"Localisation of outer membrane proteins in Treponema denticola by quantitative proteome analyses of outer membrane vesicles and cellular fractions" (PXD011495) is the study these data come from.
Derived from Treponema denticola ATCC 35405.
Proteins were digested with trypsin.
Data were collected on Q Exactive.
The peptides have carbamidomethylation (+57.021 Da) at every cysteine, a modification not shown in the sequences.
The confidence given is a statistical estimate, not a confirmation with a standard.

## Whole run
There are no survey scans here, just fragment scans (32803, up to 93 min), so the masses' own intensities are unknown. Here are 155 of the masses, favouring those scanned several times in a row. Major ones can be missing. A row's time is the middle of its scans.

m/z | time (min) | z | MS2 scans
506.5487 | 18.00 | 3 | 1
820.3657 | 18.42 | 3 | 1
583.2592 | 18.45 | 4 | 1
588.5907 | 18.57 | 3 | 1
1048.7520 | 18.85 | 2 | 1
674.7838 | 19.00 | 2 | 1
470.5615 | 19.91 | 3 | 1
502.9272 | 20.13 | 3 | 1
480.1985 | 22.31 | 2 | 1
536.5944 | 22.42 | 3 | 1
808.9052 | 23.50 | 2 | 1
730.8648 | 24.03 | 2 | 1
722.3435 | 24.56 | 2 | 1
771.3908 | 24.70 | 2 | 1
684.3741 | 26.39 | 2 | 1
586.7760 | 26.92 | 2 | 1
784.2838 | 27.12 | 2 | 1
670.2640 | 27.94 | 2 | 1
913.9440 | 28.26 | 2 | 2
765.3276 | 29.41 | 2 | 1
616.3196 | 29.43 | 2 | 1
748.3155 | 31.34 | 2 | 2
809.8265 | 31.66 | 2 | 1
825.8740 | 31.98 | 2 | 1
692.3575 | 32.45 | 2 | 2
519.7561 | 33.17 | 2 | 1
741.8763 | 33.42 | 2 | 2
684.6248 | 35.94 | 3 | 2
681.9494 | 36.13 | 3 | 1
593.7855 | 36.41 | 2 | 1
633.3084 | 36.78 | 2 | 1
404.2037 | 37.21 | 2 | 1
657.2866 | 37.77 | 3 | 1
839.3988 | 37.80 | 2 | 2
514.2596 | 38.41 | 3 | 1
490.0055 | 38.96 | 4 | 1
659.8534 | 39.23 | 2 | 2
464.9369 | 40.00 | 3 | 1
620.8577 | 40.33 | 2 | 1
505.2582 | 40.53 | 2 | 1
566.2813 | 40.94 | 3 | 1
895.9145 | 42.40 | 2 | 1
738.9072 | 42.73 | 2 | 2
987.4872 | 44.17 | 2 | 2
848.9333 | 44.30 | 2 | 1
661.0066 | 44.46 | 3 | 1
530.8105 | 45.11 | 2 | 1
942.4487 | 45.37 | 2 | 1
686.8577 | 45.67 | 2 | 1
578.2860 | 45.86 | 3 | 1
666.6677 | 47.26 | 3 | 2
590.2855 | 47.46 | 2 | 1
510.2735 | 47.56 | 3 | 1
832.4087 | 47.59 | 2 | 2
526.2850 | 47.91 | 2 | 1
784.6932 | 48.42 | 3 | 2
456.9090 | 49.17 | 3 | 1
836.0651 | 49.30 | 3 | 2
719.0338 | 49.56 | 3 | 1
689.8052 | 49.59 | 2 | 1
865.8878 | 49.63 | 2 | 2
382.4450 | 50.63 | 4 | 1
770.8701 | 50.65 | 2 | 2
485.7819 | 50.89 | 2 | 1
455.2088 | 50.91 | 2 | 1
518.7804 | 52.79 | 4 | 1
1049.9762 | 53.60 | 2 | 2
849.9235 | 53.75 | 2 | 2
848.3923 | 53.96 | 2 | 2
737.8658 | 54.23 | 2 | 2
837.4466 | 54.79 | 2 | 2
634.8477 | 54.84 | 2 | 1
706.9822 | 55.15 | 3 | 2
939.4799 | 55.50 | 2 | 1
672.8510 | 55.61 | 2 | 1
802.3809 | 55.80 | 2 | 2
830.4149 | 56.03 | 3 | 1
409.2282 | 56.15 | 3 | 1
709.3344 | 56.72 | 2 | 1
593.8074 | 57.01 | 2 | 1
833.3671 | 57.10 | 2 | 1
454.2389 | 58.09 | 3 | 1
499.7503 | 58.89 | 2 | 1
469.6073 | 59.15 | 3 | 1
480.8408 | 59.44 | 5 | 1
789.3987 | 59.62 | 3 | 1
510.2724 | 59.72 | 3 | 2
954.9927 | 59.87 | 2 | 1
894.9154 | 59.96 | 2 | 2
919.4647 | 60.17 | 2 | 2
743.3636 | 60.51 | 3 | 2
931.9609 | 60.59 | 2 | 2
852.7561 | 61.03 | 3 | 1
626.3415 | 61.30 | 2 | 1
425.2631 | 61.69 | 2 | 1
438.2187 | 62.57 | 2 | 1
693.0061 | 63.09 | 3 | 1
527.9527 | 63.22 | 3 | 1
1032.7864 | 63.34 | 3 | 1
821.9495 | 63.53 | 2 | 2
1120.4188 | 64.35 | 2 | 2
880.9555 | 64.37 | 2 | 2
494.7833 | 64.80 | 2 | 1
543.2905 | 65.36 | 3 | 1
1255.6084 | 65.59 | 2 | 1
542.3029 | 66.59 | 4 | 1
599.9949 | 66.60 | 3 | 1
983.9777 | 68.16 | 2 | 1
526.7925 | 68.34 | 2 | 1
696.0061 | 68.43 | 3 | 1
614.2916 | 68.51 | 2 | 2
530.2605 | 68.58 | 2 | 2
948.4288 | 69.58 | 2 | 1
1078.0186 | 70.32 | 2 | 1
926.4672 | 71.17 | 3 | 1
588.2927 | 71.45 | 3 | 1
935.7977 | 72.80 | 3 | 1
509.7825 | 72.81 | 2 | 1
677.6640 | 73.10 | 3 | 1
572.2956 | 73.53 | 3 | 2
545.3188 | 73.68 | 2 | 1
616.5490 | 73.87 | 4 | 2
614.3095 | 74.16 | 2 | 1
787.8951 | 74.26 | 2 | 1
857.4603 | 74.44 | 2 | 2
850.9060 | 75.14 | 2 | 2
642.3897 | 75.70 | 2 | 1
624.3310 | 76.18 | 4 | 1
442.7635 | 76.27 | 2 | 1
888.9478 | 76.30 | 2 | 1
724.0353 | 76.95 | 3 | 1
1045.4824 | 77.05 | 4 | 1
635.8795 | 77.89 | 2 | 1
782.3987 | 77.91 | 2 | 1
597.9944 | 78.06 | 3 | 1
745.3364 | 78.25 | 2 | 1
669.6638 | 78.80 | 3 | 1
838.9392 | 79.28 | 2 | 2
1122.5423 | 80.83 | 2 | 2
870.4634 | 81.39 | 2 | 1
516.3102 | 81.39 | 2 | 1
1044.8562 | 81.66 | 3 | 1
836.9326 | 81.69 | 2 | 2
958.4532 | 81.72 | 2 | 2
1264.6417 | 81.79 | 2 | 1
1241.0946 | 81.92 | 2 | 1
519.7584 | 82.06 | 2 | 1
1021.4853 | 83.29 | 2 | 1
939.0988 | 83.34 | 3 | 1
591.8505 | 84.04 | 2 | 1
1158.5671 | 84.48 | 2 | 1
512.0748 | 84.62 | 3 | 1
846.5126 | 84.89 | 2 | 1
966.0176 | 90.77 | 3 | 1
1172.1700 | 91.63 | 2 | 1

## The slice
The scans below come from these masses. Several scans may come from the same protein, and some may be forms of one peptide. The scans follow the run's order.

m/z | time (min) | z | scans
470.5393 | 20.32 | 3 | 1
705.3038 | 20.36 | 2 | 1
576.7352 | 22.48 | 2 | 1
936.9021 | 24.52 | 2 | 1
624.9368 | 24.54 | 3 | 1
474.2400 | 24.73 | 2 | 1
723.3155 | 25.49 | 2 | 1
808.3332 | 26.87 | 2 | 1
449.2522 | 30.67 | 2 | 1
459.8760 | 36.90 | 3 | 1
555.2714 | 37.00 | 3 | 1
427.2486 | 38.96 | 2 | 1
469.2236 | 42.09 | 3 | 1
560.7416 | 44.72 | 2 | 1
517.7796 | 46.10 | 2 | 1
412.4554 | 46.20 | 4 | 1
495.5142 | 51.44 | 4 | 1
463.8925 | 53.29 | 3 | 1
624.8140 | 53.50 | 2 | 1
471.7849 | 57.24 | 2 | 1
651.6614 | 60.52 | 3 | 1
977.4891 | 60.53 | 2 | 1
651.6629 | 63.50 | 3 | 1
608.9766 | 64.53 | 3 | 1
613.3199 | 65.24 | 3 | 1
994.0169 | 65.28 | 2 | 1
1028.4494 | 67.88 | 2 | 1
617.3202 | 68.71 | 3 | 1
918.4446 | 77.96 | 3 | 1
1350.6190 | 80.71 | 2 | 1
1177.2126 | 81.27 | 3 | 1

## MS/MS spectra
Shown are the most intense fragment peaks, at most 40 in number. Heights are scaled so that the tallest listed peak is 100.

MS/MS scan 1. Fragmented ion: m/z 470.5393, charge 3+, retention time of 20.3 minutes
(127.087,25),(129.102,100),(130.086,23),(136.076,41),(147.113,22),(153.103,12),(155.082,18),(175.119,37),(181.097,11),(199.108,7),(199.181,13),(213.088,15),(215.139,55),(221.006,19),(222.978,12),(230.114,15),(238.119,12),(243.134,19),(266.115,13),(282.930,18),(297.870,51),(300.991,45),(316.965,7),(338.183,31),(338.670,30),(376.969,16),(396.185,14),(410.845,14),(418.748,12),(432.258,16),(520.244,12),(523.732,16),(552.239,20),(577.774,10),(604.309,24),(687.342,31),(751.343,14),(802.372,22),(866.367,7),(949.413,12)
Peak assignments:
| m/z | ion |
|---|---|
| 129.102 | y1-H2O+ |
| 130.086 | y1-NH3+ |
| 147.113 | y1+ |
| 215.139 | a2+ |
| 243.134 | b2+ |
| 432.258 | y3+ |
| 604.309 | y5+ |
| 687.342 | y6-CH4SO+ |
| 751.343 | y6+ |
| 802.372 | y7-CH4SO+ |
| 866.367 | y7+ |
Putative peptide: IEGPM[Oxidation]DM[Oxidation]GDREK
Match confidence: 0.99
Other possibilities: none
Protein: methylaspartate ammonia-lyase (TDE_2235, Q73KI3)

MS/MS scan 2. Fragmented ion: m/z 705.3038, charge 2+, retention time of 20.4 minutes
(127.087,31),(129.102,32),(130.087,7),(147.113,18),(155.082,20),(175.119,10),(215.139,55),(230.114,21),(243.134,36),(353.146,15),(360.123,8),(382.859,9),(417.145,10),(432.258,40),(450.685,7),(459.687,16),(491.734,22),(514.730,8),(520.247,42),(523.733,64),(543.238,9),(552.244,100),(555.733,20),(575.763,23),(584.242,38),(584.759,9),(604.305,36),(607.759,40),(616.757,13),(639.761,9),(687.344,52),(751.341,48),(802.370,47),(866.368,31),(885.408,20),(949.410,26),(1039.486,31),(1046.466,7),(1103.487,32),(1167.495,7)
The same neutral mass as scan 1, in a different charge state and at about the same time. The peaks in common include that scan's b2+, y1+, y3+, y5+, y6+ and y7+.
Peak assignments:
| m/z | ion |
|---|---|
| 129.102 | y1-H2O+ |
| 130.087 | y1-NH3+ |
| 147.113 | y1+ |
| 215.139 | a2+ |
| 243.134 | b2+ |
| 360.123 | internal PM[Oxidation]D |
| 417.145 | internal GPM[Oxidation]D |
| 432.258 | y3+ |
| 523.733 | y9-CH4SO++ |
| 552.244 | y10-CH4SO++ |
| 555.733 | y9++ |
| 584.242 | y10++ |
| 604.305 | y5+ |
| 639.761 | y11-H2O++ |
| 687.344 | y6-CH4SO+ |
| 751.341 | y6+ |
| 802.370 | y7-CH4SO+ |
| 866.368 | y7+ |
| 949.410 | y8-CH4SO+ |
| 1103.487 | y10-CH4SO+ |
Putative peptide: IEGPM[Oxidation]DM[Oxidation]GDREK
Match confidence: 0.99
Other possibilities: none
Protein: methylaspartate ammonia-lyase (TDE_2235, Q73KI3)

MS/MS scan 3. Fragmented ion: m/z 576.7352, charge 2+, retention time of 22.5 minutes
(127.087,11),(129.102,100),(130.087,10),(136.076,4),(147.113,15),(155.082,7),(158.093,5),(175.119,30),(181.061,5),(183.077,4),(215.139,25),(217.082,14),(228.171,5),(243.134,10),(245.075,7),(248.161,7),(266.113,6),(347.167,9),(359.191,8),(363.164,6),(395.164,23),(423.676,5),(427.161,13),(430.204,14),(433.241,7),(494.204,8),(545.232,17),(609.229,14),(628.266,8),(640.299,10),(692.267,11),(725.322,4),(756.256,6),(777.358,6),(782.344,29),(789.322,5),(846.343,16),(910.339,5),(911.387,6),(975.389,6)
Compared with scan 2, this peptide measures about 257.14 Da lighter. Recurring here: scan 2's b2+. Moved by the same mass, divided by the ion's charge: scan 2's y3+ to 175.119 (y1+ here), y5+ to 347.167 (y3+ here), y6+ to 494.204 (y4+ here), y7+ to 609.229 (y5+ here), y9++ to 427.161 (y7++ here).
Peak assignments:
| m/z | ion |
|---|---|
| 158.093 | y1-NH3+ |
| 175.119 | y1+ |
| 215.139 | a2+ |
| 243.134 | b2+ |
| 347.167 | y3+ |
| 395.164 | y7-CH4SO++ |
| 427.161 | y7++ |
| 430.204 | y4-CH4SO+ |
| 494.204 | y4+ |
| 545.232 | y5-CH4SO+ |
| 609.229 | y5+ |
| 692.267 | y6-CH4SO+ |
| 756.256 | y6+ |
| 789.322 | y7-CH4SO+ |
| 846.343 | y8-CH4SO+ |
| 910.339 | y8+ |
| 975.389 | y9-CH4SO+ |
Putative peptide: IEGPM[Oxidation]DM[Oxidation]GDR
Match confidence: 0.99
Other possibilities: none
Protein: methylaspartate ammonia-lyase (TDE_2235, Q73KI3)

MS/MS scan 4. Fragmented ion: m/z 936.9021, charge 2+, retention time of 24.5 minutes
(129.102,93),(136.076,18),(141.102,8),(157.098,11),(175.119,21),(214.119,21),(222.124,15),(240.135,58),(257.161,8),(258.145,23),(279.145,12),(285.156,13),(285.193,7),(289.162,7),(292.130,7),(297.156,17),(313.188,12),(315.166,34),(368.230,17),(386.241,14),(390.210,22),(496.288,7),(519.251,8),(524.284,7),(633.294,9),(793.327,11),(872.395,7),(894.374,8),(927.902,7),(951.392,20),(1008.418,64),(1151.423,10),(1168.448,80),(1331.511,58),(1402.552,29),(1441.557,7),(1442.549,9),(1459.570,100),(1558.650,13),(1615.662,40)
Peak assignments:
| m/z | ion |
|---|---|
| 129.102 | internal GV-CO |
| 136.076 | immonium Y |
| 157.098 | internal GV |
| 175.119 | y1+ |
| 214.119 | internal GVG |
| 240.135 | b2-H2O+ |
| 258.145 | b2+ |
| 285.156 | internal GVGA |
| 285.193 | internal KGV |
| 289.162 | y2+ |
| 292.130 | internal GAY |
| 297.156 | b3-H2O+ |
| 315.166 | b3+ |
| 390.210 | y3+ |
| 519.251 | y4+ |
| 524.284 | b6-H2O+ |
| 633.294 | y5+ |
| 793.327 | y6+ |
| 894.374 | y7+ |
| 927.902 | p-H2O++ |
| 951.392 | y8+ |
| 1008.418 | y9+ |
| 1151.423 | y10-NH3+ |
| 1168.448 | y10+ |
| 1331.511 | y11+ |
| 1402.552 | y12+ |
| 1441.557 | y13-H2O+ |
| 1442.549 | y13-NH3+ |
| 1459.570 | y13+ |
| 1558.650 | y14+ |
| 1615.662 | y15+ |
Putative peptide: EKGVGAYCGGTCNETNR
Match confidence: 0.99
Other possibilities: none
Protein: methylaspartate ammonia-lyase (TDE_2235, Q73KI3)

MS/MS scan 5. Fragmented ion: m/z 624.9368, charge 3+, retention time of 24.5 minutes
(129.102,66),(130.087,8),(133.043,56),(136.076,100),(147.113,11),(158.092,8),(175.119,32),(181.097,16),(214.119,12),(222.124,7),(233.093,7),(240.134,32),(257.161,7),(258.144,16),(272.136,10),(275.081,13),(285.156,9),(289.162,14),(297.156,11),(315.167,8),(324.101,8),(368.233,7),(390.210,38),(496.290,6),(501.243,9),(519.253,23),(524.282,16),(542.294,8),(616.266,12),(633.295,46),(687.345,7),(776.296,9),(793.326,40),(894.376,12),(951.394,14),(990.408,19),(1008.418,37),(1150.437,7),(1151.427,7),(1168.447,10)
Same neutral mass as scan 4, at another charge and at about the same time. The peaks in common include scan 4's y3+, y4+, y5+, y6+, y7+, y8+, y9+ and y10+.
Peak assignments:
| m/z | ion |
|---|---|
| 133.043 | immonium C(cam) |
| 136.076 | immonium Y |
| 158.092 | y1-NH3+ |
| 175.119 | y1+ |
| 214.119 | internal GVG |
| 240.134 | b2-H2O+ |
| 258.144 | b2+ |
| 272.136 | y2-NH3+ |
| 275.081 | internal CN |
| 285.156 | internal GVGA |
| 289.162 | y2+ |
| 297.156 | b3-H2O+ |
| 315.167 | b3+ |
| 324.101 | internal YC |
| 390.210 | y3+ |
| 501.243 | y4-H2O+ |
| 519.253 | y4+ |
| 524.282 | b6-H2O+ |
| 542.294 | b6+ |
| 616.266 | y5-NH3+ |
| 633.295 | y5+ |
| 687.345 | b7-H2O+ |
| 776.296 | y6-NH3+ |
| 793.326 | y6+ |
| 894.376 | y7+ |
| 951.394 | y8+ |
| 990.408 | y9-H2O+ |
| 1008.418 | y9+ |
| 1150.437 | y10-H2O+ |
| 1151.427 | y10-NH3+ |
| 1168.447 | y10+ |
Putative peptide: EKGVGAYCGGTCNETNR
Match confidence: 0.99
Other possibilities: none
Protein: methylaspartate ammonia-lyase (TDE_2235, Q73KI3)

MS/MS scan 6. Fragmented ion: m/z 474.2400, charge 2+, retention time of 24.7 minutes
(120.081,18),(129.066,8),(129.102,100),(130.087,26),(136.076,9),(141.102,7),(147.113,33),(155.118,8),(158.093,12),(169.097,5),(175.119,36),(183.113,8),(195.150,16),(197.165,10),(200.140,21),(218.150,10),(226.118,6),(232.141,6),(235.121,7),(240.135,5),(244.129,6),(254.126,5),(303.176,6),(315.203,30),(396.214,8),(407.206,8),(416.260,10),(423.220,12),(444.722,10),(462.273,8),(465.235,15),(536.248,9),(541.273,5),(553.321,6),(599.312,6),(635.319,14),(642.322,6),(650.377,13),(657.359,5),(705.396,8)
Peak assignments:
| m/z | ion |
|---|---|
| 129.066 | a1+ |
| 158.093 | y1-NH3+ |
| 175.119 | y1+ |
| 396.214 | y6++ |
| 407.206 | y3+ |
| 465.235 | p-H2O++ |
| 536.248 | y4+ |
| 541.273 | b4+ |
| 635.319 | y5+ |
| 642.322 | b5+ |
Putative peptide: [Acetyl]-NRVETMR
Match confidence: 0.85
Other possibilities: none
Protein: methylaspartate ammonia-lyase (TDE_2235, Q73KI3)

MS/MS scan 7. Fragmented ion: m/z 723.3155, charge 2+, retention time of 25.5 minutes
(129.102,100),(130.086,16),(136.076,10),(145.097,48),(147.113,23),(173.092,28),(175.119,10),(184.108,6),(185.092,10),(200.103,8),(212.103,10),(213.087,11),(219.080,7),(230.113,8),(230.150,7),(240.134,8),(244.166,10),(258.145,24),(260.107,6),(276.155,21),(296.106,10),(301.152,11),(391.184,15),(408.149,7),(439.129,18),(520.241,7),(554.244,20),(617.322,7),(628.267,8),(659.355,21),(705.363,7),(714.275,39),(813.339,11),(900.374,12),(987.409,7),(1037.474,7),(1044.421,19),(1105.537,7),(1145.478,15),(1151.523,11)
Peak assignments:
| m/z | ion |
|---|---|
| 129.102 | y1-H2O+ |
| 130.086 | y1-NH3+ |
| 136.076 | immonium Y |
| 145.097 | a2+ |
| 147.113 | y1+ |
| 173.092 | b2+ |
| 200.103 | internal AQ |
| 212.103 | internal QT-H2O |
| 230.113 | internal QT |
| 258.145 | y2-H2O+ |
| 260.107 | internal VC |
| 276.155 | y2+ |
| 301.152 | b3+ |
| 391.184 | y3+ |
| 439.129 | internal CYD |
| 554.244 | y4+ |
| 628.267 | y11-H2O++ |
| 714.275 | y5+ |
| 813.339 | y6+ |
| 900.374 | y7+ |
| 987.409 | y8+ |
| 1044.421 | y9+ |
| 1145.478 | y10+ |
Putative peptide: TAQTGSSVCYDEK
Match confidence: 0.99
Other possibilities: none
Protein: Alpha-galactosidase (TDE_1453, Q73MQ5)

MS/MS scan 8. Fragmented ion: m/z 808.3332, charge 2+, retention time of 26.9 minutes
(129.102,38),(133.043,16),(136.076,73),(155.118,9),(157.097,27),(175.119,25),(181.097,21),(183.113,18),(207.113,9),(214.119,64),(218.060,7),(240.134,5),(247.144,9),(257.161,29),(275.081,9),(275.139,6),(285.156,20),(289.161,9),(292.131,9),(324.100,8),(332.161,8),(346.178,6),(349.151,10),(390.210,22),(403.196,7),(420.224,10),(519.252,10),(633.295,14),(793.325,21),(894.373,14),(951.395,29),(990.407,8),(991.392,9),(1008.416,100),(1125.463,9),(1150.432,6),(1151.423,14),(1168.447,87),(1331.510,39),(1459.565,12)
Compared with scan 5, this peptide measures about 257.14 Da lighter. The peaks in common include scan 5's y3+, y4+, y5+, y6+, y7+, y8+, y9+ and y10+. Shifted by that mass: scan 5's b6+ to 285.156 (b4+ here).
Peak assignments:
| m/z | ion |
|---|---|
| 129.102 | a2+ |
| 133.043 | immonium C(cam) |
| 136.076 | immonium Y |
| 157.097 | b2+ |
| 175.119 | y1+ |
| 214.119 | b3+ |
| 218.060 | internal CG |
| 257.161 | a4+ |
| 275.081 | internal CN |
| 285.156 | b4+ |
| 289.161 | y2+ |
| 292.131 | internal GAY |
| 324.100 | internal YC |
| 390.210 | y3+ |
| 519.252 | y4+ |
| 633.295 | y5+ |
| 793.325 | y6+ |
| 894.373 | y7+ |
| 951.395 | y8+ |
| 990.407 | y9-H2O+ |
| 991.392 | y9-NH3+ |
| 1008.416 | y9+ |
| 1150.432 | y10-H2O+ |
| 1151.423 | y10-NH3+ |
| 1168.447 | y10+ |
| 1331.510 | y11+ |
| 1459.565 | y13+ |
Putative peptide: GVGAYCGGTCNETNR
Match confidence: 0.99
Other possibilities: none
Protein: methylaspartate ammonia-lyase (TDE_2235, Q73KI3)

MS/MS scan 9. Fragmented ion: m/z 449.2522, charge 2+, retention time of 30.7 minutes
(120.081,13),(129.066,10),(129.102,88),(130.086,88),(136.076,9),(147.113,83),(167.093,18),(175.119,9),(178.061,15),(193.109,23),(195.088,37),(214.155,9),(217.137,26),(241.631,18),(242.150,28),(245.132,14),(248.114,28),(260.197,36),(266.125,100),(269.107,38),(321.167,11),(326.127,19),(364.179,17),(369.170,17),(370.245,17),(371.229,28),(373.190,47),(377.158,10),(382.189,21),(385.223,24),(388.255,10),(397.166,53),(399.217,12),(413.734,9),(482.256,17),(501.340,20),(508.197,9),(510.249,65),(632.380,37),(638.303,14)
Peak assignments:
| m/z | ion |
|---|---|
| 129.066 | b2+ |
| 129.102 | y1-H2O+ |
| 130.086 | y1-NH3+ |
| 147.113 | y1+ |
| 167.093 | internal GH-CO |
| 195.088 | internal GH |
| 214.155 | internal IQ-CO |
| 217.137 | internal MI-CO |
| 242.150 | internal IQ |
| 245.132 | internal MI |
| 248.114 | b3-H2O+ |
| 260.197 | y2+ |
| 266.125 | b3+ |
| 269.107 | internal HM |
| 326.127 | internal GHM |
| 369.170 | a4+ |
| 370.245 | y3-H2O+ |
| 371.229 | y3-NH3+ |
| 373.190 | internal MIQ |
| 382.189 | internal HMI |
| 385.223 | y6++ |
| 388.255 | y3+ |
| 397.166 | b4+ |
| 413.734 | y7++ |
| 482.256 | a5+ |
| 501.340 | y4+ |
| 510.249 | b5+ |
| 632.380 | y5+ |
| 638.303 | b6+ |
Putative peptide: AGHMIQIK
Match confidence: 0.99
Other possibilities: none
Protein: methylaspartate ammonia-lyase (TDE_2235, Q73KI3)

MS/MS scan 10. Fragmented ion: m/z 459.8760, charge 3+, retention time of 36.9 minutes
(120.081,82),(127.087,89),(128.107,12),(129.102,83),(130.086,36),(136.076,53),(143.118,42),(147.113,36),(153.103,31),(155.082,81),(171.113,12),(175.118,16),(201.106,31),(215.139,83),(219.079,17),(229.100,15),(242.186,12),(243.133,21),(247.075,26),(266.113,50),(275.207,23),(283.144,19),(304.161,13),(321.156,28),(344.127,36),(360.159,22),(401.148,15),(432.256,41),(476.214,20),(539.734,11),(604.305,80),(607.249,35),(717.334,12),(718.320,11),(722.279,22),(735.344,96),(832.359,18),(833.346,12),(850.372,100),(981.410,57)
Relative to scan 2, this peptide measures about 31.99 Da lighter. Shared peaks include scan 2's b2+, y1+, y3+ and y5+. Moved by the same mass, divided by the ion's charge: that scan's y9++ to 539.734.
Peak assignments:
| m/z | ion |
|---|---|
| 127.087 | internal GP-CO |
| 129.102 | y1-H2O+ |
| 130.086 | y1-NH3+ |
| 147.113 | y1+ |
| 155.082 | internal GP |
| 201.106 | internal PM-CO |
| 215.139 | a2+ |
| 219.079 | internal MD-CO |
| 229.100 | internal PM |
| 243.133 | b2+ |
| 247.075 | internal MD |
| 344.127 | internal PMD |
| 360.159 | y9+++ |
| 401.148 | internal GPMD |
| 432.256 | y3+ |
| 539.734 | y9++ |
| 604.305 | y5+ |
| 607.249 | b11-H2O++ |
| 717.334 | y6-H2O+ |
| 718.320 | y6-NH3+ |
| 735.344 | y6+ |
| 832.359 | y7-H2O+ |
| 833.346 | y7-NH3+ |
| 850.372 | y7+ |
| 981.410 | y8+ |
Putative peptide: IEGPMDMGDREK
Match confidence: 0.99
Other possibilities: none
Protein: methylaspartate ammonia-lyase (TDE_2235, Q73KI3)

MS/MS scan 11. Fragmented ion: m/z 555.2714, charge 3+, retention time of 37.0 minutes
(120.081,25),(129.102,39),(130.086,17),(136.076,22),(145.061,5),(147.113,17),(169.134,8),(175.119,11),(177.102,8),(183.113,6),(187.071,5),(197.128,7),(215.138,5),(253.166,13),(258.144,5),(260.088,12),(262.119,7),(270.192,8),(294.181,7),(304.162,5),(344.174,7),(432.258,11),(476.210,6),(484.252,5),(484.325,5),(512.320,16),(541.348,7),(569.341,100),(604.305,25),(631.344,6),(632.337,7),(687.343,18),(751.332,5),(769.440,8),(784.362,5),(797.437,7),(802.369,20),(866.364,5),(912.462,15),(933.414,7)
Peak assignments:
| m/z | ion |
|---|---|
| 129.102 | y1-H2O+ |
| 130.086 | y1-NH3+ |
| 147.113 | y1+ |
| 187.071 | internal EG |
| 253.166 | b2-NH3+ |
| 258.144 | y2-H2O+ |
| 270.192 | b2+ |
| 432.258 | y3+ |
| 484.325 | a4+ |
| 512.320 | b4+ |
| 541.348 | a5+ |
| 569.341 | b5+ |
| 604.305 | y5+ |
| 687.343 | y6-CH4SO+ |
| 769.440 | a7+ |
| 797.437 | b7+ |
| 802.369 | y7-CH4SO+ |
| 866.364 | y7+ |
| 912.462 | b8+ |
| 933.414 | y8-CH4SO+ |
Putative peptide: LRIEGPMDM[Oxidation]GDREK isolated at M+1
Match confidence: 0.99
Other possibilities: none
Protein: methylaspartate ammonia-lyase (TDE_2235, Q73KI3)

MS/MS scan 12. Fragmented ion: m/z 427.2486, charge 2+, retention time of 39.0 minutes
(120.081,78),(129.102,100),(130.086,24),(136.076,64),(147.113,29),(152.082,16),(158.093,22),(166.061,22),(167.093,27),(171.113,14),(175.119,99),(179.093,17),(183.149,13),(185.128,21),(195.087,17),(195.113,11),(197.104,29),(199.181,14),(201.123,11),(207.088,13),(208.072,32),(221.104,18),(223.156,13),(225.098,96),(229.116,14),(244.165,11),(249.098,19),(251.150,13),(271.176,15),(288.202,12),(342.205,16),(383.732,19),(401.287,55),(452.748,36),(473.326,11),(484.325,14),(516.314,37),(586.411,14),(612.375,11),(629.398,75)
Peak assignments:
| m/z | ion |
|---|---|
| 158.093 | y1-NH3+ |
| 175.119 | y1+ |
| 197.104 | a2+ |
| 201.123 | internal LD-CO |
| 207.088 | b2-H2O+ |
| 223.156 | internal HL-CO |
| 225.098 | b2+ |
| 229.116 | internal LD |
| 251.150 | internal HL |
| 271.176 | y2-NH3+ |
| 288.202 | y2+ |
| 342.205 | internal LDL |
| 383.732 | y6++ |
| 401.287 | y3+ |
| 516.314 | y4+ |
| 612.375 | y5-NH3+ |
| 629.398 | y5+ |
Putative peptide: SHLDLIR
Match confidence: 0.99
Other possibilities: none
Protein: Alpha-galactosidase (TDE_1453, Q73MQ5)

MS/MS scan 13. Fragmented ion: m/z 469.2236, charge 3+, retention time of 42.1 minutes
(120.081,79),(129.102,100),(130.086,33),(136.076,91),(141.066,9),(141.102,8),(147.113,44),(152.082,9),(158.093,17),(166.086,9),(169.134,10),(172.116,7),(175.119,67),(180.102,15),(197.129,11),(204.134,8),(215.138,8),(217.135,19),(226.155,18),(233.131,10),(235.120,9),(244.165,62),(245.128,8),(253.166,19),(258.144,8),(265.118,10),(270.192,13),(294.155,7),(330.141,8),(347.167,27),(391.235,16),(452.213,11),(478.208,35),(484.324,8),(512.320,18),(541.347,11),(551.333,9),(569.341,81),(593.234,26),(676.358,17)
Peak assignments:
| m/z | ion |
|---|---|
| 158.093 | y1-NH3+ |
| 175.119 | y1+ |
| 253.166 | b2-NH3+ |
| 270.192 | b2+ |
| 330.141 | y3-NH3+ |
| 347.167 | y3+ |
| 478.208 | y4+ |
| 484.324 | a4+ |
| 512.320 | b4+ |
| 541.347 | a5+ |
| 551.333 | b5-H2O+ |
| 569.341 | b5+ |
| 593.234 | y5+ |
Putative peptide: LRIEGPM[Oxidation]DMGDR
Match confidence: 0.99
Other possibilities: none
Protein: methylaspartate ammonia-lyase (TDE_2235, Q73KI3)

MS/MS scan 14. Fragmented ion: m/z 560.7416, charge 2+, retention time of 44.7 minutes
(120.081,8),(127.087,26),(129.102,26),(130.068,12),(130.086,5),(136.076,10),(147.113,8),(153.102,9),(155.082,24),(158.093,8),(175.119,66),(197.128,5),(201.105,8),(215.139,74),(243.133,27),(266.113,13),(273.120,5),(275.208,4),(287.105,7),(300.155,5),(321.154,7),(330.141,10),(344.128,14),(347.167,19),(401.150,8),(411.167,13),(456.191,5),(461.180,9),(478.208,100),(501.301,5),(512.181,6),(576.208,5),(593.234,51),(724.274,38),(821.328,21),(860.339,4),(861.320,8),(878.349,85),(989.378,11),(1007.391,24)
Against scan 3, this peptide measures about 31.99 Da lighter. Shared peaks include that scan's b2+, y1+ and y3+. Shifted by that mass, divided by the ion's charge: that scan's y6+ to 724.274, y7++ to 411.167, y8+ to 878.349.
Peak assignments:
| m/z | ion |
|---|---|
| 127.087 | internal GP-CO |
| 155.082 | internal GP |
| 158.093 | y1-NH3+ |
| 175.119 | y1+ |
| 215.139 | a2+ |
| 243.133 | b2+ |
| 273.120 | y2-NH3+ |
| 300.155 | b3+ |
| 330.141 | y3-NH3+ |
| 344.128 | internal PMD |
| 347.167 | y3+ |
| 401.150 | internal GPMD |
| 411.167 | y7++ |
| 461.180 | y4-NH3+ |
| 478.208 | y4+ |
| 576.208 | y5-NH3+ |
| 593.234 | y5+ |
| 724.274 | y6+ |
| 821.328 | y7+ |
| 860.339 | y8-H2O+ |
| 861.320 | y8-NH3+ |
| 878.349 | y8+ |
| 989.378 | y9-H2O+ |
| 1007.391 | y9+ |
Putative peptide: IEGPMDMGDR
Match confidence: 0.99
Other possibilities: none
Protein: methylaspartate ammonia-lyase (TDE_2235, Q73KI3)

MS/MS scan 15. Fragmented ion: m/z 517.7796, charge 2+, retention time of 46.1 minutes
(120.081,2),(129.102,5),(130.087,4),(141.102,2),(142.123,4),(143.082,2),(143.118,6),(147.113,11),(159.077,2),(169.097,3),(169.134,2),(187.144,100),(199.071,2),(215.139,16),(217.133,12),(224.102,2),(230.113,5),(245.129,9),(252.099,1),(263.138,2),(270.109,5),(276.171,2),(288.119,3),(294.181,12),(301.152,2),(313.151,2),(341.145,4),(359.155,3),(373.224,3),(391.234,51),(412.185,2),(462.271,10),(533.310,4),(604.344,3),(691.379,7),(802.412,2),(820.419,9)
Peak assignments:
| m/z | ion |
|---|---|
| 120.081 | immonium F |
| 129.102 | y1-H2O+ |
| 130.087 | y1-NH3+ |
| 141.102 | internal AP-CO |
| 143.082 | internal AA |
| 147.113 | y1+ |
| 159.077 | internal SA |
| 169.097 | internal AP |
| 187.144 | a2+ |
| 215.139 | b2+ |
| 217.133 | internal PF-CO |
| 230.113 | internal SAA |
| 245.129 | internal PF |
| 270.109 | internal ESA-H2O |
| 276.171 | y2-H2O+ |
| 288.119 | internal ESA |
| 294.181 | y2+ |
| 301.152 | internal SAAA |
| 359.155 | internal ESAA |
| 373.224 | y3-H2O+ |
| 391.234 | y3+ |
| 462.271 | y4+ |
| 533.310 | y5+ |
| 604.344 | y6+ |
| 691.379 | y7+ |
| 802.412 | y8-H2O+ |
| 820.419 | y8+ |
Putative peptide: TLESAAAPFK
Match confidence: 0.99
Other possibilities: none
Protein: methylaspartate ammonia-lyase (TDE_2235, Q73KI3)

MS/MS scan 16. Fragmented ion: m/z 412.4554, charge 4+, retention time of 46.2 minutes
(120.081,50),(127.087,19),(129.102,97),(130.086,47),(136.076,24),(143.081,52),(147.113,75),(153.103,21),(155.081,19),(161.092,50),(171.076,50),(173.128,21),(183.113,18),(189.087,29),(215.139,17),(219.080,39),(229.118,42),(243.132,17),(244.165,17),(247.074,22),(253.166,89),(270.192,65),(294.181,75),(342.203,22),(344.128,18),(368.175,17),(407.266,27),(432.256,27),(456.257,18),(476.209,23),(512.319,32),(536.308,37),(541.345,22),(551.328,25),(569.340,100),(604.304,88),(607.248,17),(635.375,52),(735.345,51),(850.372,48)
Compared with scan 10, the neutral mass is about 269.19 Da heavier. The peaks in common include scan 10's y1+, y3+, y5+, y6+ and y7+. Shifted by that mass: scan 10's b2+ to 512.319 (b4+ here).
Peak assignments:
| m/z | ion |
|---|---|
| 127.087 | b2-NH3++ |
| 129.102 | y1-H2O+ |
| 130.086 | y1-NH3+ |
| 147.113 | y1+ |
| 155.081 | internal GP |
| 215.139 | internal IE-CO |
| 219.080 | internal MD-CO |
| 243.132 | internal IE |
| 247.074 | internal MD |
| 253.166 | b2-NH3+ |
| 270.192 | b2+ |
| 344.128 | internal PMD |
| 368.175 | y6++ |
| 432.256 | y3+ |
| 456.257 | internal RIEG |
| 512.319 | b4+ |
| 541.345 | a5+ |
| 551.328 | b5-H2O+ |
| 569.340 | b5+ |
| 604.304 | y5+ |
| 735.345 | y6+ |
| 850.372 | y7+ |
Putative peptide: LRIEGPMDMGDREK
Match confidence: 0.99
Other possibilities: none
Protein: methylaspartate ammonia-lyase (TDE_2235, Q73KI3)

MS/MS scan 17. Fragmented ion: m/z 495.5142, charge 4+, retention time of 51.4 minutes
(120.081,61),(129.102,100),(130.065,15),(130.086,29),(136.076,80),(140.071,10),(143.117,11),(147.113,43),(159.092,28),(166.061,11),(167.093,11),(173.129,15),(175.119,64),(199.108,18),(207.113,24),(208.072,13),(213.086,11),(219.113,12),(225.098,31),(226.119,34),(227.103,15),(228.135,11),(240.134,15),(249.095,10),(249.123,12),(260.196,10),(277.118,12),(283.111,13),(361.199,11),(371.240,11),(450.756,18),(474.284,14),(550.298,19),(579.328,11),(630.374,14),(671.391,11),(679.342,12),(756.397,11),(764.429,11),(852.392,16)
Peak assignments:
| m/z | ion |
|---|---|
| 120.081 | immonium F |
| 159.092 | immonium W |
| 175.119 | y1+ |
| 225.098 | b2+ |
| 371.240 | y3+ |
| 450.756 | y7++ |
| 579.328 | y9++ |
| 671.391 | y11++ |
| 764.429 | y12++ |
Putative peptide: SHPEWALKEPFREPVR isolated at M+1
Match confidence: 0.90
Other possibilities: none
Protein: Alpha-galactosidase (TDE_1453, Q73MQ5)

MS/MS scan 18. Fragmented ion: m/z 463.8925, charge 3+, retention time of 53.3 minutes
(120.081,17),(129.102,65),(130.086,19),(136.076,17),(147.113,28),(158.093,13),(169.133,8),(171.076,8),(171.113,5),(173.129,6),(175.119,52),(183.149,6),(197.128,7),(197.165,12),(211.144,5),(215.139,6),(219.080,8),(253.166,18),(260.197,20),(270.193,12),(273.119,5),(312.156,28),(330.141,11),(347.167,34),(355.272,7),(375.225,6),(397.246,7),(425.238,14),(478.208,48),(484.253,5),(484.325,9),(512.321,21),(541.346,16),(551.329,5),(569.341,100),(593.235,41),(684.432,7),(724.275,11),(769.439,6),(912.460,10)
Compared with scan 13, the neutral mass is about 15.99 Da lighter. The peaks in common include that scan's b2+, b4+, b5+, y1+, y3+, y4+ and y5+.
Peak assignments:
| m/z | ion |
|---|---|
| 158.093 | y1-NH3+ |
| 175.119 | y1+ |
| 253.166 | b2-NH3+ |
| 270.193 | b2+ |
| 273.119 | y2-NH3+ |
| 330.141 | y3-NH3+ |
| 347.167 | y3+ |
| 478.208 | y4+ |
| 484.325 | a4+ |
| 512.321 | b4+ |
| 541.346 | a5+ |
| 551.329 | b5-H2O+ |
| 569.341 | b5+ |
| 593.235 | y5+ |
| 724.275 | y6+ |
| 912.460 | b8+ |
Putative peptide: LRIEGPMDMGDR
Match confidence: 0.99
Other possibilities: none
Protein: methylaspartate ammonia-lyase (TDE_2235, Q73KI3)

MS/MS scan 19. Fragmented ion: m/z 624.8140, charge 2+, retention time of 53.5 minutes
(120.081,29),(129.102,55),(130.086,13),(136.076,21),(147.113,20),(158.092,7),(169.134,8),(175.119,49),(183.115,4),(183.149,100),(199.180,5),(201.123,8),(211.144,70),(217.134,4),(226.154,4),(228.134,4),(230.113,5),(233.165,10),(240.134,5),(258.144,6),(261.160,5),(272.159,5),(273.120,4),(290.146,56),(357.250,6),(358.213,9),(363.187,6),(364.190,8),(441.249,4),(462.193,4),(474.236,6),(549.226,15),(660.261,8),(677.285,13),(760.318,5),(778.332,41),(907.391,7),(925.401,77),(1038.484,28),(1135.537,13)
Peak assignments:
| m/z | ion |
|---|---|
| 120.081 | immonium F |
| 158.092 | y1-NH3+ |
| 175.119 | y1+ |
| 183.149 | a2+ |
| 211.144 | b2+ |
| 230.113 | internal TQ |
| 233.165 | internal IF-CO |
| 261.160 | internal IF |
| 273.120 | y2-NH3+ |
| 290.146 | y2+ |
| 358.213 | internal PIF |
| 462.193 | y4+ |
| 549.226 | y5+ |
| 660.261 | y6-NH3+ |
| 677.285 | y6+ |
| 760.318 | y7-H2O+ |
| 778.332 | y7+ |
| 907.391 | y8-H2O+ |
| 925.401 | y8+ |
| 1038.484 | y9+ |
| 1135.537 | y10+ |
Putative peptide: IPIFTQSGDDR
Match confidence: 0.99
Other possibilities: none
Protein: methylaspartate ammonia-lyase (TDE_2235, Q73KI3)

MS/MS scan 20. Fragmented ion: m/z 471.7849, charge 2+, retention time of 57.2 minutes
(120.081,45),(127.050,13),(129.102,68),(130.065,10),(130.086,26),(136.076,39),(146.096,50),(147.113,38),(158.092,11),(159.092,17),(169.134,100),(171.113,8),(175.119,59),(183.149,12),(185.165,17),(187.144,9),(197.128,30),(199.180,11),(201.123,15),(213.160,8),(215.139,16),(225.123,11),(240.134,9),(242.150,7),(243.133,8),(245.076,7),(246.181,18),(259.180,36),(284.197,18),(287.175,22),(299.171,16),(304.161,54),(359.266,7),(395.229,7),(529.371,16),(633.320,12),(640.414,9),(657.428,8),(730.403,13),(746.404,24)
Peak assignments:
| m/z | ion |
|---|---|
| 129.102 | y1-H2O+ |
| 130.086 | y1-NH3+ |
| 147.113 | y1+ |
| 246.181 | y2+ |
| 359.266 | y3+ |
| 529.371 | y5+ |
| 657.428 | y6+ |
Putative peptide: GDIQGLLVK
Match confidence: 0.90
Other possibilities: none
Protein: Alpha-galactosidase (TDE_1453, Q73MQ5)

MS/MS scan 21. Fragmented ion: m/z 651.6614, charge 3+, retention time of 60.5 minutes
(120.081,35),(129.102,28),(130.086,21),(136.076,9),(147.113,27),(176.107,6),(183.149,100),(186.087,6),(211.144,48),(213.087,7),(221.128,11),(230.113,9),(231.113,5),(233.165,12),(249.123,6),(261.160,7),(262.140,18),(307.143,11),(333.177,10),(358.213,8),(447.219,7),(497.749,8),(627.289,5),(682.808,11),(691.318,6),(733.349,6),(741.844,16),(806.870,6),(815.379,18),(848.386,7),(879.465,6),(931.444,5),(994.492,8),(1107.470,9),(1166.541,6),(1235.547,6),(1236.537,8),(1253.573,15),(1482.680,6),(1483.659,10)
Relative to scan 19, this peptide measures about 704.35 Da heavier. The peaks in common include that scan's b2+. Shifted by that mass: scan 19's y1+ to 879.465 (y7+ here), y2+ to 994.492 (y8+ here), y4+ to 1166.541 (y10+ here), y5+ to 1253.573 (y11+ here), y7+ to 1482.680 (y13+ here).
Peak assignments:
| m/z | ion |
|---|---|
| 120.081 | immonium F |
| 129.102 | y1-H2O+ |
| 130.086 | y1-NH3+ |
| 136.076 | immonium Y |
| 147.113 | y1+ |
| 183.149 | a2+ |
| 186.087 | internal NA |
| 211.144 | b2+ |
| 221.128 | internal FT-CO |
| 230.113 | internal TQ |
| 231.113 | internal FT-H2O |
| 233.165 | internal IF-CO |
| 249.123 | internal FT |
| 261.160 | internal IF |
| 262.140 | y2+ |
| 333.177 | y3+ |
| 358.213 | internal PIF |
| 447.219 | y4+ |
| 497.749 | y8++ |
| 627.289 | y11++ |
| 682.808 | y12-NH3++ |
| 691.318 | y12++ |
| 741.844 | y13++ |
| 806.870 | y14-NH3++ |
| 815.379 | y14++ |
| 879.465 | y7+ |
| 994.492 | y8+ |
| 1166.541 | y10+ |
| 1236.537 | y11-NH3+ |
| 1253.573 | y11+ |
| 1482.680 | y13+ |
Putative peptide: IPIFTQSGDDRYLNADK
Match confidence: 0.99
Other possibilities: none
Protein: methylaspartate ammonia-lyase (TDE_2235, Q73KI3)

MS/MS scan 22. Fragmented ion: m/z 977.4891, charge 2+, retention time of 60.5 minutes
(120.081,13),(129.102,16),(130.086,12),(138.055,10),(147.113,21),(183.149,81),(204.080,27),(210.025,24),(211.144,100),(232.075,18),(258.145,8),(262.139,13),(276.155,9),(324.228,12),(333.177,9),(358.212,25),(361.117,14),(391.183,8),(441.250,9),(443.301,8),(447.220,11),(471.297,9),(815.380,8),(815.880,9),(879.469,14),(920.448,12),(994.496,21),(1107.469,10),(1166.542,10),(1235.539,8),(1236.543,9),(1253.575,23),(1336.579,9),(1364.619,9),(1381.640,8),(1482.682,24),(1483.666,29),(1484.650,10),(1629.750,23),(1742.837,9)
Peak assignments:
| m/z | ion |
|---|---|
| 120.081 | immonium F |
| 129.102 | y1-H2O+ |
| 130.086 | y1-NH3+ |
| 147.113 | y1+ |
| 183.149 | a2+ |
| 211.144 | b2+ |
| 262.139 | y2+ |
| 324.228 | b3+ |
| 333.177 | y3+ |
| 358.212 | internal PIF |
| 443.301 | a4+ |
| 447.220 | y4+ |
| 471.297 | b4+ |
| 815.380 | y14++ |
| 815.880 | y14++ 13C |
| 879.469 | y7+ |
| 920.448 | y16++ |
| 994.496 | y8+ |
| 1166.542 | y10+ |
| 1236.543 | y11-NH3+ |
| 1253.575 | y11+ |
| 1364.619 | y12-NH3+ |
| 1381.640 | y12+ |
| 1482.682 | y13+ |
| 1629.750 | y14+ |
| 1742.837 | y15+ |
Putative peptide: IPIFTQSGDDRYLNADK isolated at M+1
Match confidence: 0.99
Other possibilities: none
Protein: methylaspartate ammonia-lyase (TDE_2235, Q73KI3)

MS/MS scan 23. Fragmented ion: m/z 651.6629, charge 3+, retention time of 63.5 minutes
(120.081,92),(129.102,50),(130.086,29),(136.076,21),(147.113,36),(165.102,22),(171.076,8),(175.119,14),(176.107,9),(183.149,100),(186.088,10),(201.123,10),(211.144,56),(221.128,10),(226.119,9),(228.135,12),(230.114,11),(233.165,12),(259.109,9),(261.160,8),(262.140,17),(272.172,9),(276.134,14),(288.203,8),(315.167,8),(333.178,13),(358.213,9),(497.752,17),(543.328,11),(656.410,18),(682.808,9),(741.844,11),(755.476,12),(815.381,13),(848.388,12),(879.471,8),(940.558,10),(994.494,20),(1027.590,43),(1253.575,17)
Same precursor as scan 21, but 3 min later. Shared peaks include that scan's y2+, y3+, y7+, y8+, y8++, y11+, y13++ and y14++.
Peak assignments:
| m/z | ion |
|---|---|
| 120.081 | immonium F |
| 129.102 | y1-H2O+ |
| 130.086 | y1-NH3+ |
| 136.076 | immonium Y |
| 147.113 | y1+ |
| 183.149 | a2+ |
| 186.088 | internal NA |
| 211.144 | b2+ |
| 228.135 | internal LN |
| 230.114 | internal TQ |
| 233.165 | internal IF-CO |
| 261.160 | internal IF |
| 262.140 | y2+ |
| 315.167 | y3-H2O+ |
| 333.178 | y3+ |
| 358.213 | internal PIF |
| 497.752 | y8++ |
| 682.808 | y12-NH3++ |
| 741.844 | y13++ |
| 815.381 | y14++ |
| 879.471 | y7+ |
| 994.494 | y8+ |
| 1253.575 | y11+ |
Putative peptide: IPIFTQSGDDRYLNADK
Match confidence: 0.99
Other possibilities: none
Protein: methylaspartate ammonia-lyase (TDE_2235, Q73KI3)

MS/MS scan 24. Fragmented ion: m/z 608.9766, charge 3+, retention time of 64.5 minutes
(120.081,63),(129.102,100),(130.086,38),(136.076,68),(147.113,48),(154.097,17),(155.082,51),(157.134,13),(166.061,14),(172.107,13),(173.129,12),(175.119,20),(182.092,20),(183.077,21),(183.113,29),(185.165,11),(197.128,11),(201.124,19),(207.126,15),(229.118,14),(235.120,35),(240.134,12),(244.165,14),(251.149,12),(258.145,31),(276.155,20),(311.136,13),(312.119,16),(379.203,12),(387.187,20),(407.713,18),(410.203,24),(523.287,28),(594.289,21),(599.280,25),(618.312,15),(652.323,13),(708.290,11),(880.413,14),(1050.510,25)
Peak assignments:
| m/z | ion |
|---|---|
| 120.081 | immonium F |
| 129.102 | y1-H2O+ |
| 130.086 | y1-NH3+ |
| 147.113 | y1+ |
| 172.107 | a2+ |
| 182.092 | b2-H2O+ |
| 183.077 | b2-NH3+ |
| 201.124 | internal EV-CO |
| 207.126 | internal PH-CO |
| 229.118 | internal EV |
| 235.120 | internal PH |
| 258.145 | y2-H2O+ |
| 276.155 | y2+ |
| 311.136 | b3-H2O+ |
| 312.119 | b3-NH3+ |
| 379.203 | b7-H2O++ |
| 387.187 | y3-H2O+ |
| 407.713 | b8-H2O++ |
| 410.203 | b4-H2O+ |
| 523.287 | b5-H2O+ |
| 594.289 | y10++ |
| 618.312 | y5+ |
| 652.323 | b12-H2O++ |
| 880.413 | y7+ |
| 1050.510 | y9+ |
Putative peptide: QAEVLPHGLFN[Deamidated]NVEEK
Match confidence: 0.85
Other possibilities: none
Protein: methylaspartate ammonia-lyase (TDE_2235, Q73KI3)

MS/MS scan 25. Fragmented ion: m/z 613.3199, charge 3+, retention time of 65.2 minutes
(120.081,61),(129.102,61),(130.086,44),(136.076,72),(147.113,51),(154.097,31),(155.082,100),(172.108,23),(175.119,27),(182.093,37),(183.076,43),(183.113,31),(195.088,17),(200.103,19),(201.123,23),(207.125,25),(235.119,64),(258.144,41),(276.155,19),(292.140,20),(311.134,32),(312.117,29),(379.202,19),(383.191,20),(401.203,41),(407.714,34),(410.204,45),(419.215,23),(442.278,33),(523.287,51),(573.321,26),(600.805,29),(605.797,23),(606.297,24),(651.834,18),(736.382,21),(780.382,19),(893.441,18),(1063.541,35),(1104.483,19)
Peak assignments:
| m/z | ion |
|---|---|
| 120.081 | immonium F |
| 129.102 | y1-H2O+ |
| 130.086 | y1-NH3+ |
| 147.113 | y1+ |
| 172.108 | a2+ |
| 182.093 | b2-H2O+ |
| 183.076 | b2-NH3+ |
| 195.088 | internal HG |
| 200.103 | b2+ |
| 207.125 | internal PH-CO |
| 235.119 | internal PH |
| 258.144 | y2-H2O+ |
| 276.155 | y2+ |
| 292.140 | internal PHG |
| 311.134 | b3-H2O+ |
| 312.117 | b3-NH3+ |
| 379.202 | b7-H2O++ |
| 401.203 | y3-H2O+ |
| 407.714 | b8-H2O++ |
| 410.204 | b4-H2O+ |
| 419.215 | y3+ |
| 523.287 | b5-H2O+ |
| 600.805 | y10++ |
| 651.834 | b12-H2O++ |
| 893.441 | y7+ |
| 1063.541 | y9+ |
Putative peptide: QAEVLPHGLFNNVE[Methyl]EK
Match confidence: 0.40
Other possibilities: none
Protein: methylaspartate ammonia-lyase (TDE_2235, Q73KI3), if the peptide is right

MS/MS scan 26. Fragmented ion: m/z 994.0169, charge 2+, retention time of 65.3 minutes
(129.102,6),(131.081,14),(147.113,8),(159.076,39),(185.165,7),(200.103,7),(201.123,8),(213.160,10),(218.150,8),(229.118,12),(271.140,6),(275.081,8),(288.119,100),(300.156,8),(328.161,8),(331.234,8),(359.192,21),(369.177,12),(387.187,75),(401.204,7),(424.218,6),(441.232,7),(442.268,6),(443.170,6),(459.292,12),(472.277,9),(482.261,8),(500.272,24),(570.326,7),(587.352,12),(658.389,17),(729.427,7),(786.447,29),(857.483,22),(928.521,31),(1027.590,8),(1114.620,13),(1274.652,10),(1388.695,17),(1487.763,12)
Peak assignments:
| m/z | ion |
|---|---|
| 129.102 | y1-H2O+ |
| 131.081 | a2+ |
| 147.113 | y1+ |
| 159.076 | b2+ |
| 185.165 | internal VI-CO |
| 200.103 | internal AQ |
| 201.123 | y2-NH3+ |
| 213.160 | internal VI |
| 218.150 | y2+ |
| 229.118 | internal EV |
| 271.140 | internal AAQ |
| 275.081 | internal NC |
| 288.119 | b3+ |
| 300.156 | internal AEV |
| 328.161 | internal AQQ |
| 331.234 | y3+ |
| 359.192 | a4+ |
| 369.177 | b4-H2O+ |
| 387.187 | b4+ |
| 442.268 | y4-NH3+ |
| 459.292 | y4+ |
| 472.277 | a5+ |
| 482.261 | b5-H2O+ |
| 500.272 | b5+ |
| 570.326 | y5-NH3+ |
| 587.352 | y5+ |
| 658.389 | y6+ |
| 729.427 | y7+ |
| 786.447 | y8+ |
| 857.483 | y9+ |
| 928.521 | y10+ |
| 1027.590 | y11+ |
| 1114.620 | y12+ |
| 1274.652 | y13+ |
| 1388.695 | y14+ |
| 1487.763 | y15+ |
Putative peptide: SAEVIVNCSVAAGAAQQLAK
Match confidence: 0.99
Other possibilities: none
Protein: methylaspartate ammonia-lyase (TDE_2235, Q73KI3)

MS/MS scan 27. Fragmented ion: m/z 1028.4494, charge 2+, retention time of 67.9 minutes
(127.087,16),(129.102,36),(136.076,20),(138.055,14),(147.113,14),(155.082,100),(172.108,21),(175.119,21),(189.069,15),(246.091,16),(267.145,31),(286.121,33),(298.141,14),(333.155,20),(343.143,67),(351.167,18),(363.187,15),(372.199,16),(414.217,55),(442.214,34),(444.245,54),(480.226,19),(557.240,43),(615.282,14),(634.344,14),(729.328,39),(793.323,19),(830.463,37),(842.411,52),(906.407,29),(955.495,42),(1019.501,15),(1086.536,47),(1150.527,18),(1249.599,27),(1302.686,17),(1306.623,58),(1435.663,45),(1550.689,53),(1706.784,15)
Peak assignments:
| m/z | ion |
|---|---|
| 127.087 | a2+ |
| 136.076 | immonium Y |
| 155.082 | b2+ |
| 175.119 | y1+ |
| 246.091 | internal GMG |
| 286.121 | b3+ |
| 343.143 | b4+ |
| 372.199 | y3-CH4SO+ |
| 414.217 | a5+ |
| 442.214 | b5+ |
| 557.240 | b6+ |
| 615.282 | y5-CH4SO+ |
| 729.328 | y6-CH4SO+ |
| 793.323 | y6+ |
| 842.411 | y7-CH4SO+ |
| 906.407 | y7+ |
| 955.495 | y8-CH4SO+ |
| 1019.501 | y8+ |
| 1086.536 | y9-CH4SO+ |
| 1150.527 | y9+ |
| 1249.599 | y10-CH4SO+ |
| 1306.623 | y11-CH4SO+ |
| 1435.663 | y12-CH4SO+ |
| 1550.689 | y13-CH4SO+ |
| 1706.784 | y15-CH4SO+ |
Putative peptide: PGMGVDEGYMIINNEM[Oxidation]NR
Match confidence: 0.99
Other possibilities: none
Protein: methylaspartate ammonia-lyase (TDE_2235, Q73KI3)

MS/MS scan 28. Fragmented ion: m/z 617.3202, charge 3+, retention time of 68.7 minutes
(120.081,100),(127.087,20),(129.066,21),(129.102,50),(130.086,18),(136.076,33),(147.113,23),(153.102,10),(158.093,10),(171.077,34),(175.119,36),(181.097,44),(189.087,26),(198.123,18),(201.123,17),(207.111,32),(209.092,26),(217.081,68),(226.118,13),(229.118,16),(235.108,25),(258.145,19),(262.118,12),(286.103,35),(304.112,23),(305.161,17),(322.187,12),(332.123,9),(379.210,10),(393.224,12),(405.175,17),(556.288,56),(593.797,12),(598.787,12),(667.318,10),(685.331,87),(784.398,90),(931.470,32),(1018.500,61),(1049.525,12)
Peak assignments:
| m/z | ion |
|---|---|
| 120.081 | immonium F |
| 127.087 | a1+ |
| 129.102 | y1-H2O+ |
| 130.086 | y1-NH3+ |
| 147.113 | y1+ |
| 198.123 | a2+ |
| 209.092 | b2-NH3+ |
| 226.118 | b2+ |
| 258.145 | y2-H2O+ |
| 593.797 | y10++ |
| 784.398 | b7-NH3+ |
| 1049.525 | y9+ |
Putative peptide: [Delta:H(2)C(2)]-QAEVLPHGLFNNVEEK
Match confidence: 0.35
Other possibilities: none
Protein: methylaspartate ammonia-lyase (TDE_2235, Q73KI3), if the peptide is right

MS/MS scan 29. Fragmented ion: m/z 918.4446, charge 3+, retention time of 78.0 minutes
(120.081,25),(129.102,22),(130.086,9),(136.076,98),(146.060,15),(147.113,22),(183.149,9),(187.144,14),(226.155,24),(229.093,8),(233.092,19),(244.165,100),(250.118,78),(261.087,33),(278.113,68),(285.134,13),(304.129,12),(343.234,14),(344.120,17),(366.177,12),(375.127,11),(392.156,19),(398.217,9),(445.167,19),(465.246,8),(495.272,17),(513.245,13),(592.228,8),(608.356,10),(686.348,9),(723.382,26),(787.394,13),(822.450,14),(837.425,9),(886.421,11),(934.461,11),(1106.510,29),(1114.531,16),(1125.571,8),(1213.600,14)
Peak assignments:
| m/z | ion |
|---|---|
| 120.081 | immonium F |
| 129.102 | y1-H2O+ |
| 130.086 | y1-NH3+ |
| 136.076 | immonium Y |
| 147.113 | y1+ |
| 226.155 | y2-H2O+ |
| 229.093 | internal NN |
| 244.165 | y2+ |
| 250.118 | a2+ |
| 261.087 | b2-NH3+ |
| 278.113 | b2+ |
| 285.134 | internal FH |
| 343.234 | y3+ |
| 344.120 | internal NND |
| 366.177 | internal HID |
| 375.127 | b3-NH3+ |
| 392.156 | b3+ |
| 398.217 | internal IFH |
| 445.167 | internal TNND |
| 465.246 | internal HIDV |
| 495.272 | internal PIFH |
| 513.245 | internal FHID |
| 608.356 | internal PIFHI |
| 686.348 | y6+ |
| 723.382 | internal PIFHID |
| 787.394 | y7+ |
| 886.421 | b7+ |
| 934.461 | y8+ |
| 1106.510 | y10+ |
| 1114.531 | b9+ |
| 1213.600 | b10+ |
Putative peptide: NYNPIFHIDVYGTIGDFTNNDVPK
Match confidence: 0.99
Other possibilities: none
Protein: methylaspartate ammonia-lyase (TDE_2235, Q73KI3)

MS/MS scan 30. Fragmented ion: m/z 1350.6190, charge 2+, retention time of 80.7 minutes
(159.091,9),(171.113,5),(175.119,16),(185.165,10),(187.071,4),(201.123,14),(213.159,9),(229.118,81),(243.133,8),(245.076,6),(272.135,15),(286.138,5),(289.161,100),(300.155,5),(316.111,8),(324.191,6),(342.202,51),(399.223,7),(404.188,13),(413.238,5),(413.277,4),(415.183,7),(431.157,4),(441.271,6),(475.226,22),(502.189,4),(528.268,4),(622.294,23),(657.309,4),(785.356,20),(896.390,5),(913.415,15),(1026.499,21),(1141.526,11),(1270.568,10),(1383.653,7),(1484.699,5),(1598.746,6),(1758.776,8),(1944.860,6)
Peak assignments:
| m/z | ion |
|---|---|
| 159.091 | immonium W |
| 171.113 | internal VA |
| 175.119 | y1+ |
| 185.165 | internal LV-CO |
| 187.071 | internal AD |
| 201.123 | a2+ |
| 213.159 | internal LV |
| 229.118 | b2+ |
| 243.133 | internal EL |
| 245.076 | internal DE |
| 272.135 | y2-NH3+ |
| 286.138 | internal VAD |
| 289.161 | y2+ |
| 316.111 | internal ADE |
| 324.191 | b3-H2O+ |
| 342.202 | b3+ |
| 399.223 | internal LVAD |
| 404.188 | y3+ |
| 413.238 | internal ELVA |
| 413.277 | a4+ |
| 415.183 | internal VADE |
| 431.157 | internal DEW |
| 441.271 | b4+ |
| 475.226 | y4+ |
| 502.189 | internal ADEW |
| 622.294 | y5+ |
| 785.356 | y6+ |
| 896.390 | y7-NH3+ |
| 913.415 | y7+ |
| 1026.499 | y8+ |
| 1141.526 | y9+ |
| 1270.568 | y10+ |
| 1383.653 | y11+ |
| 1484.699 | y12+ |
| 1598.746 | y13+ |
| 1758.776 | y14+ |
| 1944.860 | y15+ |
Putative peptide: VELVADEWCNTLEDIQYFADNR
Match confidence: 0.99
Other possibilities: none
Protein: methylaspartate ammonia-lyase (TDE_2235, Q73KI3)

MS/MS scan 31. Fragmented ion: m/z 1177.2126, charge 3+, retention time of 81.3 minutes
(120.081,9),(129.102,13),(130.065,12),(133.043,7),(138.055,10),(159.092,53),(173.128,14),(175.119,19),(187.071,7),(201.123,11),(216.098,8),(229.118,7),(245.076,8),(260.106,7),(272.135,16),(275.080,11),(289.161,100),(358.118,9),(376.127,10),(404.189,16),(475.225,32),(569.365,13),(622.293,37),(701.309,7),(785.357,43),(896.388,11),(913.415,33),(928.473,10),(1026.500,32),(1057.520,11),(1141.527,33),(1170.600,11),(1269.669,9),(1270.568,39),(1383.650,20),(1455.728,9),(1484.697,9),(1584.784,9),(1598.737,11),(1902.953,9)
Peak assignments:
| m/z | ion |
|---|---|
| 120.081 | immonium F |
| 133.043 | immonium C(cam) |
| 159.092 | immonium W |
| 173.128 | a2+ |
| 175.119 | y1+ |
| 187.071 | internal AD |
| 201.123 | b2+ |
| 216.098 | internal NT |
| 229.118 | internal LD |
| 245.076 | internal DE |
| 272.135 | y2-NH3+ |
| 275.080 | internal CN |
| 289.161 | y2+ |
| 358.118 | internal CNT-H2O |
| 376.127 | internal CNT |
| 404.189 | y3+ |
| 475.225 | y4+ |
| 622.293 | y5+ |
| 701.309 | b7+ |
| 785.357 | y6+ |
| 896.388 | y7-NH3+ |
| 913.415 | y7+ |
| 928.473 | b9+ |
| 1026.500 | y8+ |
| 1057.520 | b10+ |
| 1141.527 | y9+ |
| 1170.600 | b11+ |
| 1269.669 | b12+ |
| 1270.568 | y10+ |
| 1383.650 | y11+ |
| 1455.728 | b14+ |
| 1484.697 | y12+ |
| 1584.784 | b15+ |
| 1598.737 | y13+ |
Putative peptide: SLDDNGVKVELVADEWCNTLEDIQYFADNR isolated at M+1
Match confidence: 0.99
Other possibilities: none
Protein: methylaspartate ammonia-lyase (TDE_2235, Q73KI3)

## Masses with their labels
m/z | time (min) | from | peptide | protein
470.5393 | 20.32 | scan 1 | IEGPM[Oxidation]DM[Oxidation]GDREK | methylaspartate ammonia-lyase (Q73KI3)
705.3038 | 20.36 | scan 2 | IEGPM[Oxidation]DM[Oxidation]GDREK | methylaspartate ammonia-lyase (Q73KI3)
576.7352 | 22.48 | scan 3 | IEGPM[Oxidation]DM[Oxidation]GDR | methylaspartate ammonia-lyase (Q73KI3)
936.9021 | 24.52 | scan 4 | EKGVGAYCGGTCNETNR | methylaspartate ammonia-lyase (Q73KI3)
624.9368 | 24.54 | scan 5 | EKGVGAYCGGTCNETNR | methylaspartate ammonia-lyase (Q73KI3)
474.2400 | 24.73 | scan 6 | [Acetyl]-NRVETMR | methylaspartate ammonia-lyase (Q73KI3)
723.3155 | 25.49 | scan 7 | TAQTGSSVCYDEK | Alpha-galactosidase (Q73MQ5)
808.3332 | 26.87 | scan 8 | GVGAYCGGTCNETNR | methylaspartate ammonia-lyase (Q73KI3)
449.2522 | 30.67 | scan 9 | AGHMIQIK | methylaspartate ammonia-lyase (Q73KI3)
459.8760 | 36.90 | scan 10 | IEGPMDMGDREK | methylaspartate ammonia-lyase (Q73KI3)
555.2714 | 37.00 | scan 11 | LRIEGPMDM[Oxidation]GDREK isolated at M+1 | methylaspartate ammonia-lyase (Q73KI3)
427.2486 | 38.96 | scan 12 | SHLDLIR | Alpha-galactosidase (Q73MQ5)
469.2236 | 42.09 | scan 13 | LRIEGPM[Oxidation]DMGDR | methylaspartate ammonia-lyase (Q73KI3)
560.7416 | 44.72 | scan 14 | IEGPMDMGDR | methylaspartate ammonia-lyase (Q73KI3)
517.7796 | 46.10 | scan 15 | TLESAAAPFK | methylaspartate ammonia-lyase (Q73KI3)
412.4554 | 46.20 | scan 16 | LRIEGPMDMGDREK | methylaspartate ammonia-lyase (Q73KI3)
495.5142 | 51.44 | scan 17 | SHPEWALKEPFREPVR isolated at M+1 | Alpha-galactosidase (Q73MQ5)
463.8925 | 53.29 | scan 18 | LRIEGPMDMGDR | methylaspartate ammonia-lyase (Q73KI3)
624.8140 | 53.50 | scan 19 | IPIFTQSGDDR | methylaspartate ammonia-lyase (Q73KI3)
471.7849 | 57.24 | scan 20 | GDIQGLLVK | Alpha-galactosidase (Q73MQ5)
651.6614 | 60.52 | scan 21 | IPIFTQSGDDRYLNADK | methylaspartate ammonia-lyase (Q73KI3)
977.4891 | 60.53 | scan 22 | IPIFTQSGDDRYLNADK isolated at M+1 | methylaspartate ammonia-lyase (Q73KI3)
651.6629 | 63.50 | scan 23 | IPIFTQSGDDRYLNADK | methylaspartate ammonia-lyase (Q73KI3)
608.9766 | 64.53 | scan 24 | QAEVLPHGLFN[Deamidated]NVEEK | methylaspartate ammonia-lyase (Q73KI3)
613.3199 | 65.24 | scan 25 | QAEVLPHGLFNNVE[Methyl]EK (only a guess) | methylaspartate ammonia-lyase (Q73KI3), if the peptide is right
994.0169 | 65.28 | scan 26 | SAEVIVNCSVAAGAAQQLAK | methylaspartate ammonia-lyase (Q73KI3)
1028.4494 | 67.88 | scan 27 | PGMGVDEGYMIINNEM[Oxidation]NR | methylaspartate ammonia-lyase (Q73KI3)
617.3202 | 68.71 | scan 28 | [Delta:H(2)C(2)]-QAEVLPHGLFNNVEEK (only a guess) | methylaspartate ammonia-lyase (Q73KI3), if the peptide is right
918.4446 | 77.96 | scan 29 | NYNPIFHIDVYGTIGDFTNNDVPK | methylaspartate ammonia-lyase (Q73KI3)
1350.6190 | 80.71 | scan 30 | VELVADEWCNTLEDIQYFADNR | methylaspartate ammonia-lyase (Q73KI3)
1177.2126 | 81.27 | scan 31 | SLDDNGVKVELVADEWCNTLEDIQYFADNR isolated at M+1 | methylaspartate ammonia-lyase (Q73KI3)

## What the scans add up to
- Scans 1, 2, 3, 4, 5, 6, 8, 9, 10, 11, 13, 14, 15, 16, 18, 19, 21, 22, 23, 24, 26, 27, 29, 30 and 31: 17 peptides of methylaspartate ammonia-lyase (TDE_2235, Q73KI3). These scans cover residues 167-183, 188-203, 220-226, 230-253, 260-283, 294-331 and 350-404 of its 412 residues. Scans 25 and 28 may belong here too.
- Scans 7, 12, 17 and 20: 4 peptides of Alpha-galactosidase (TDE_1453, Q73MQ5). These scans cover residues 40-48, 50-62, 261-267 and 423-438 of its 774 residues.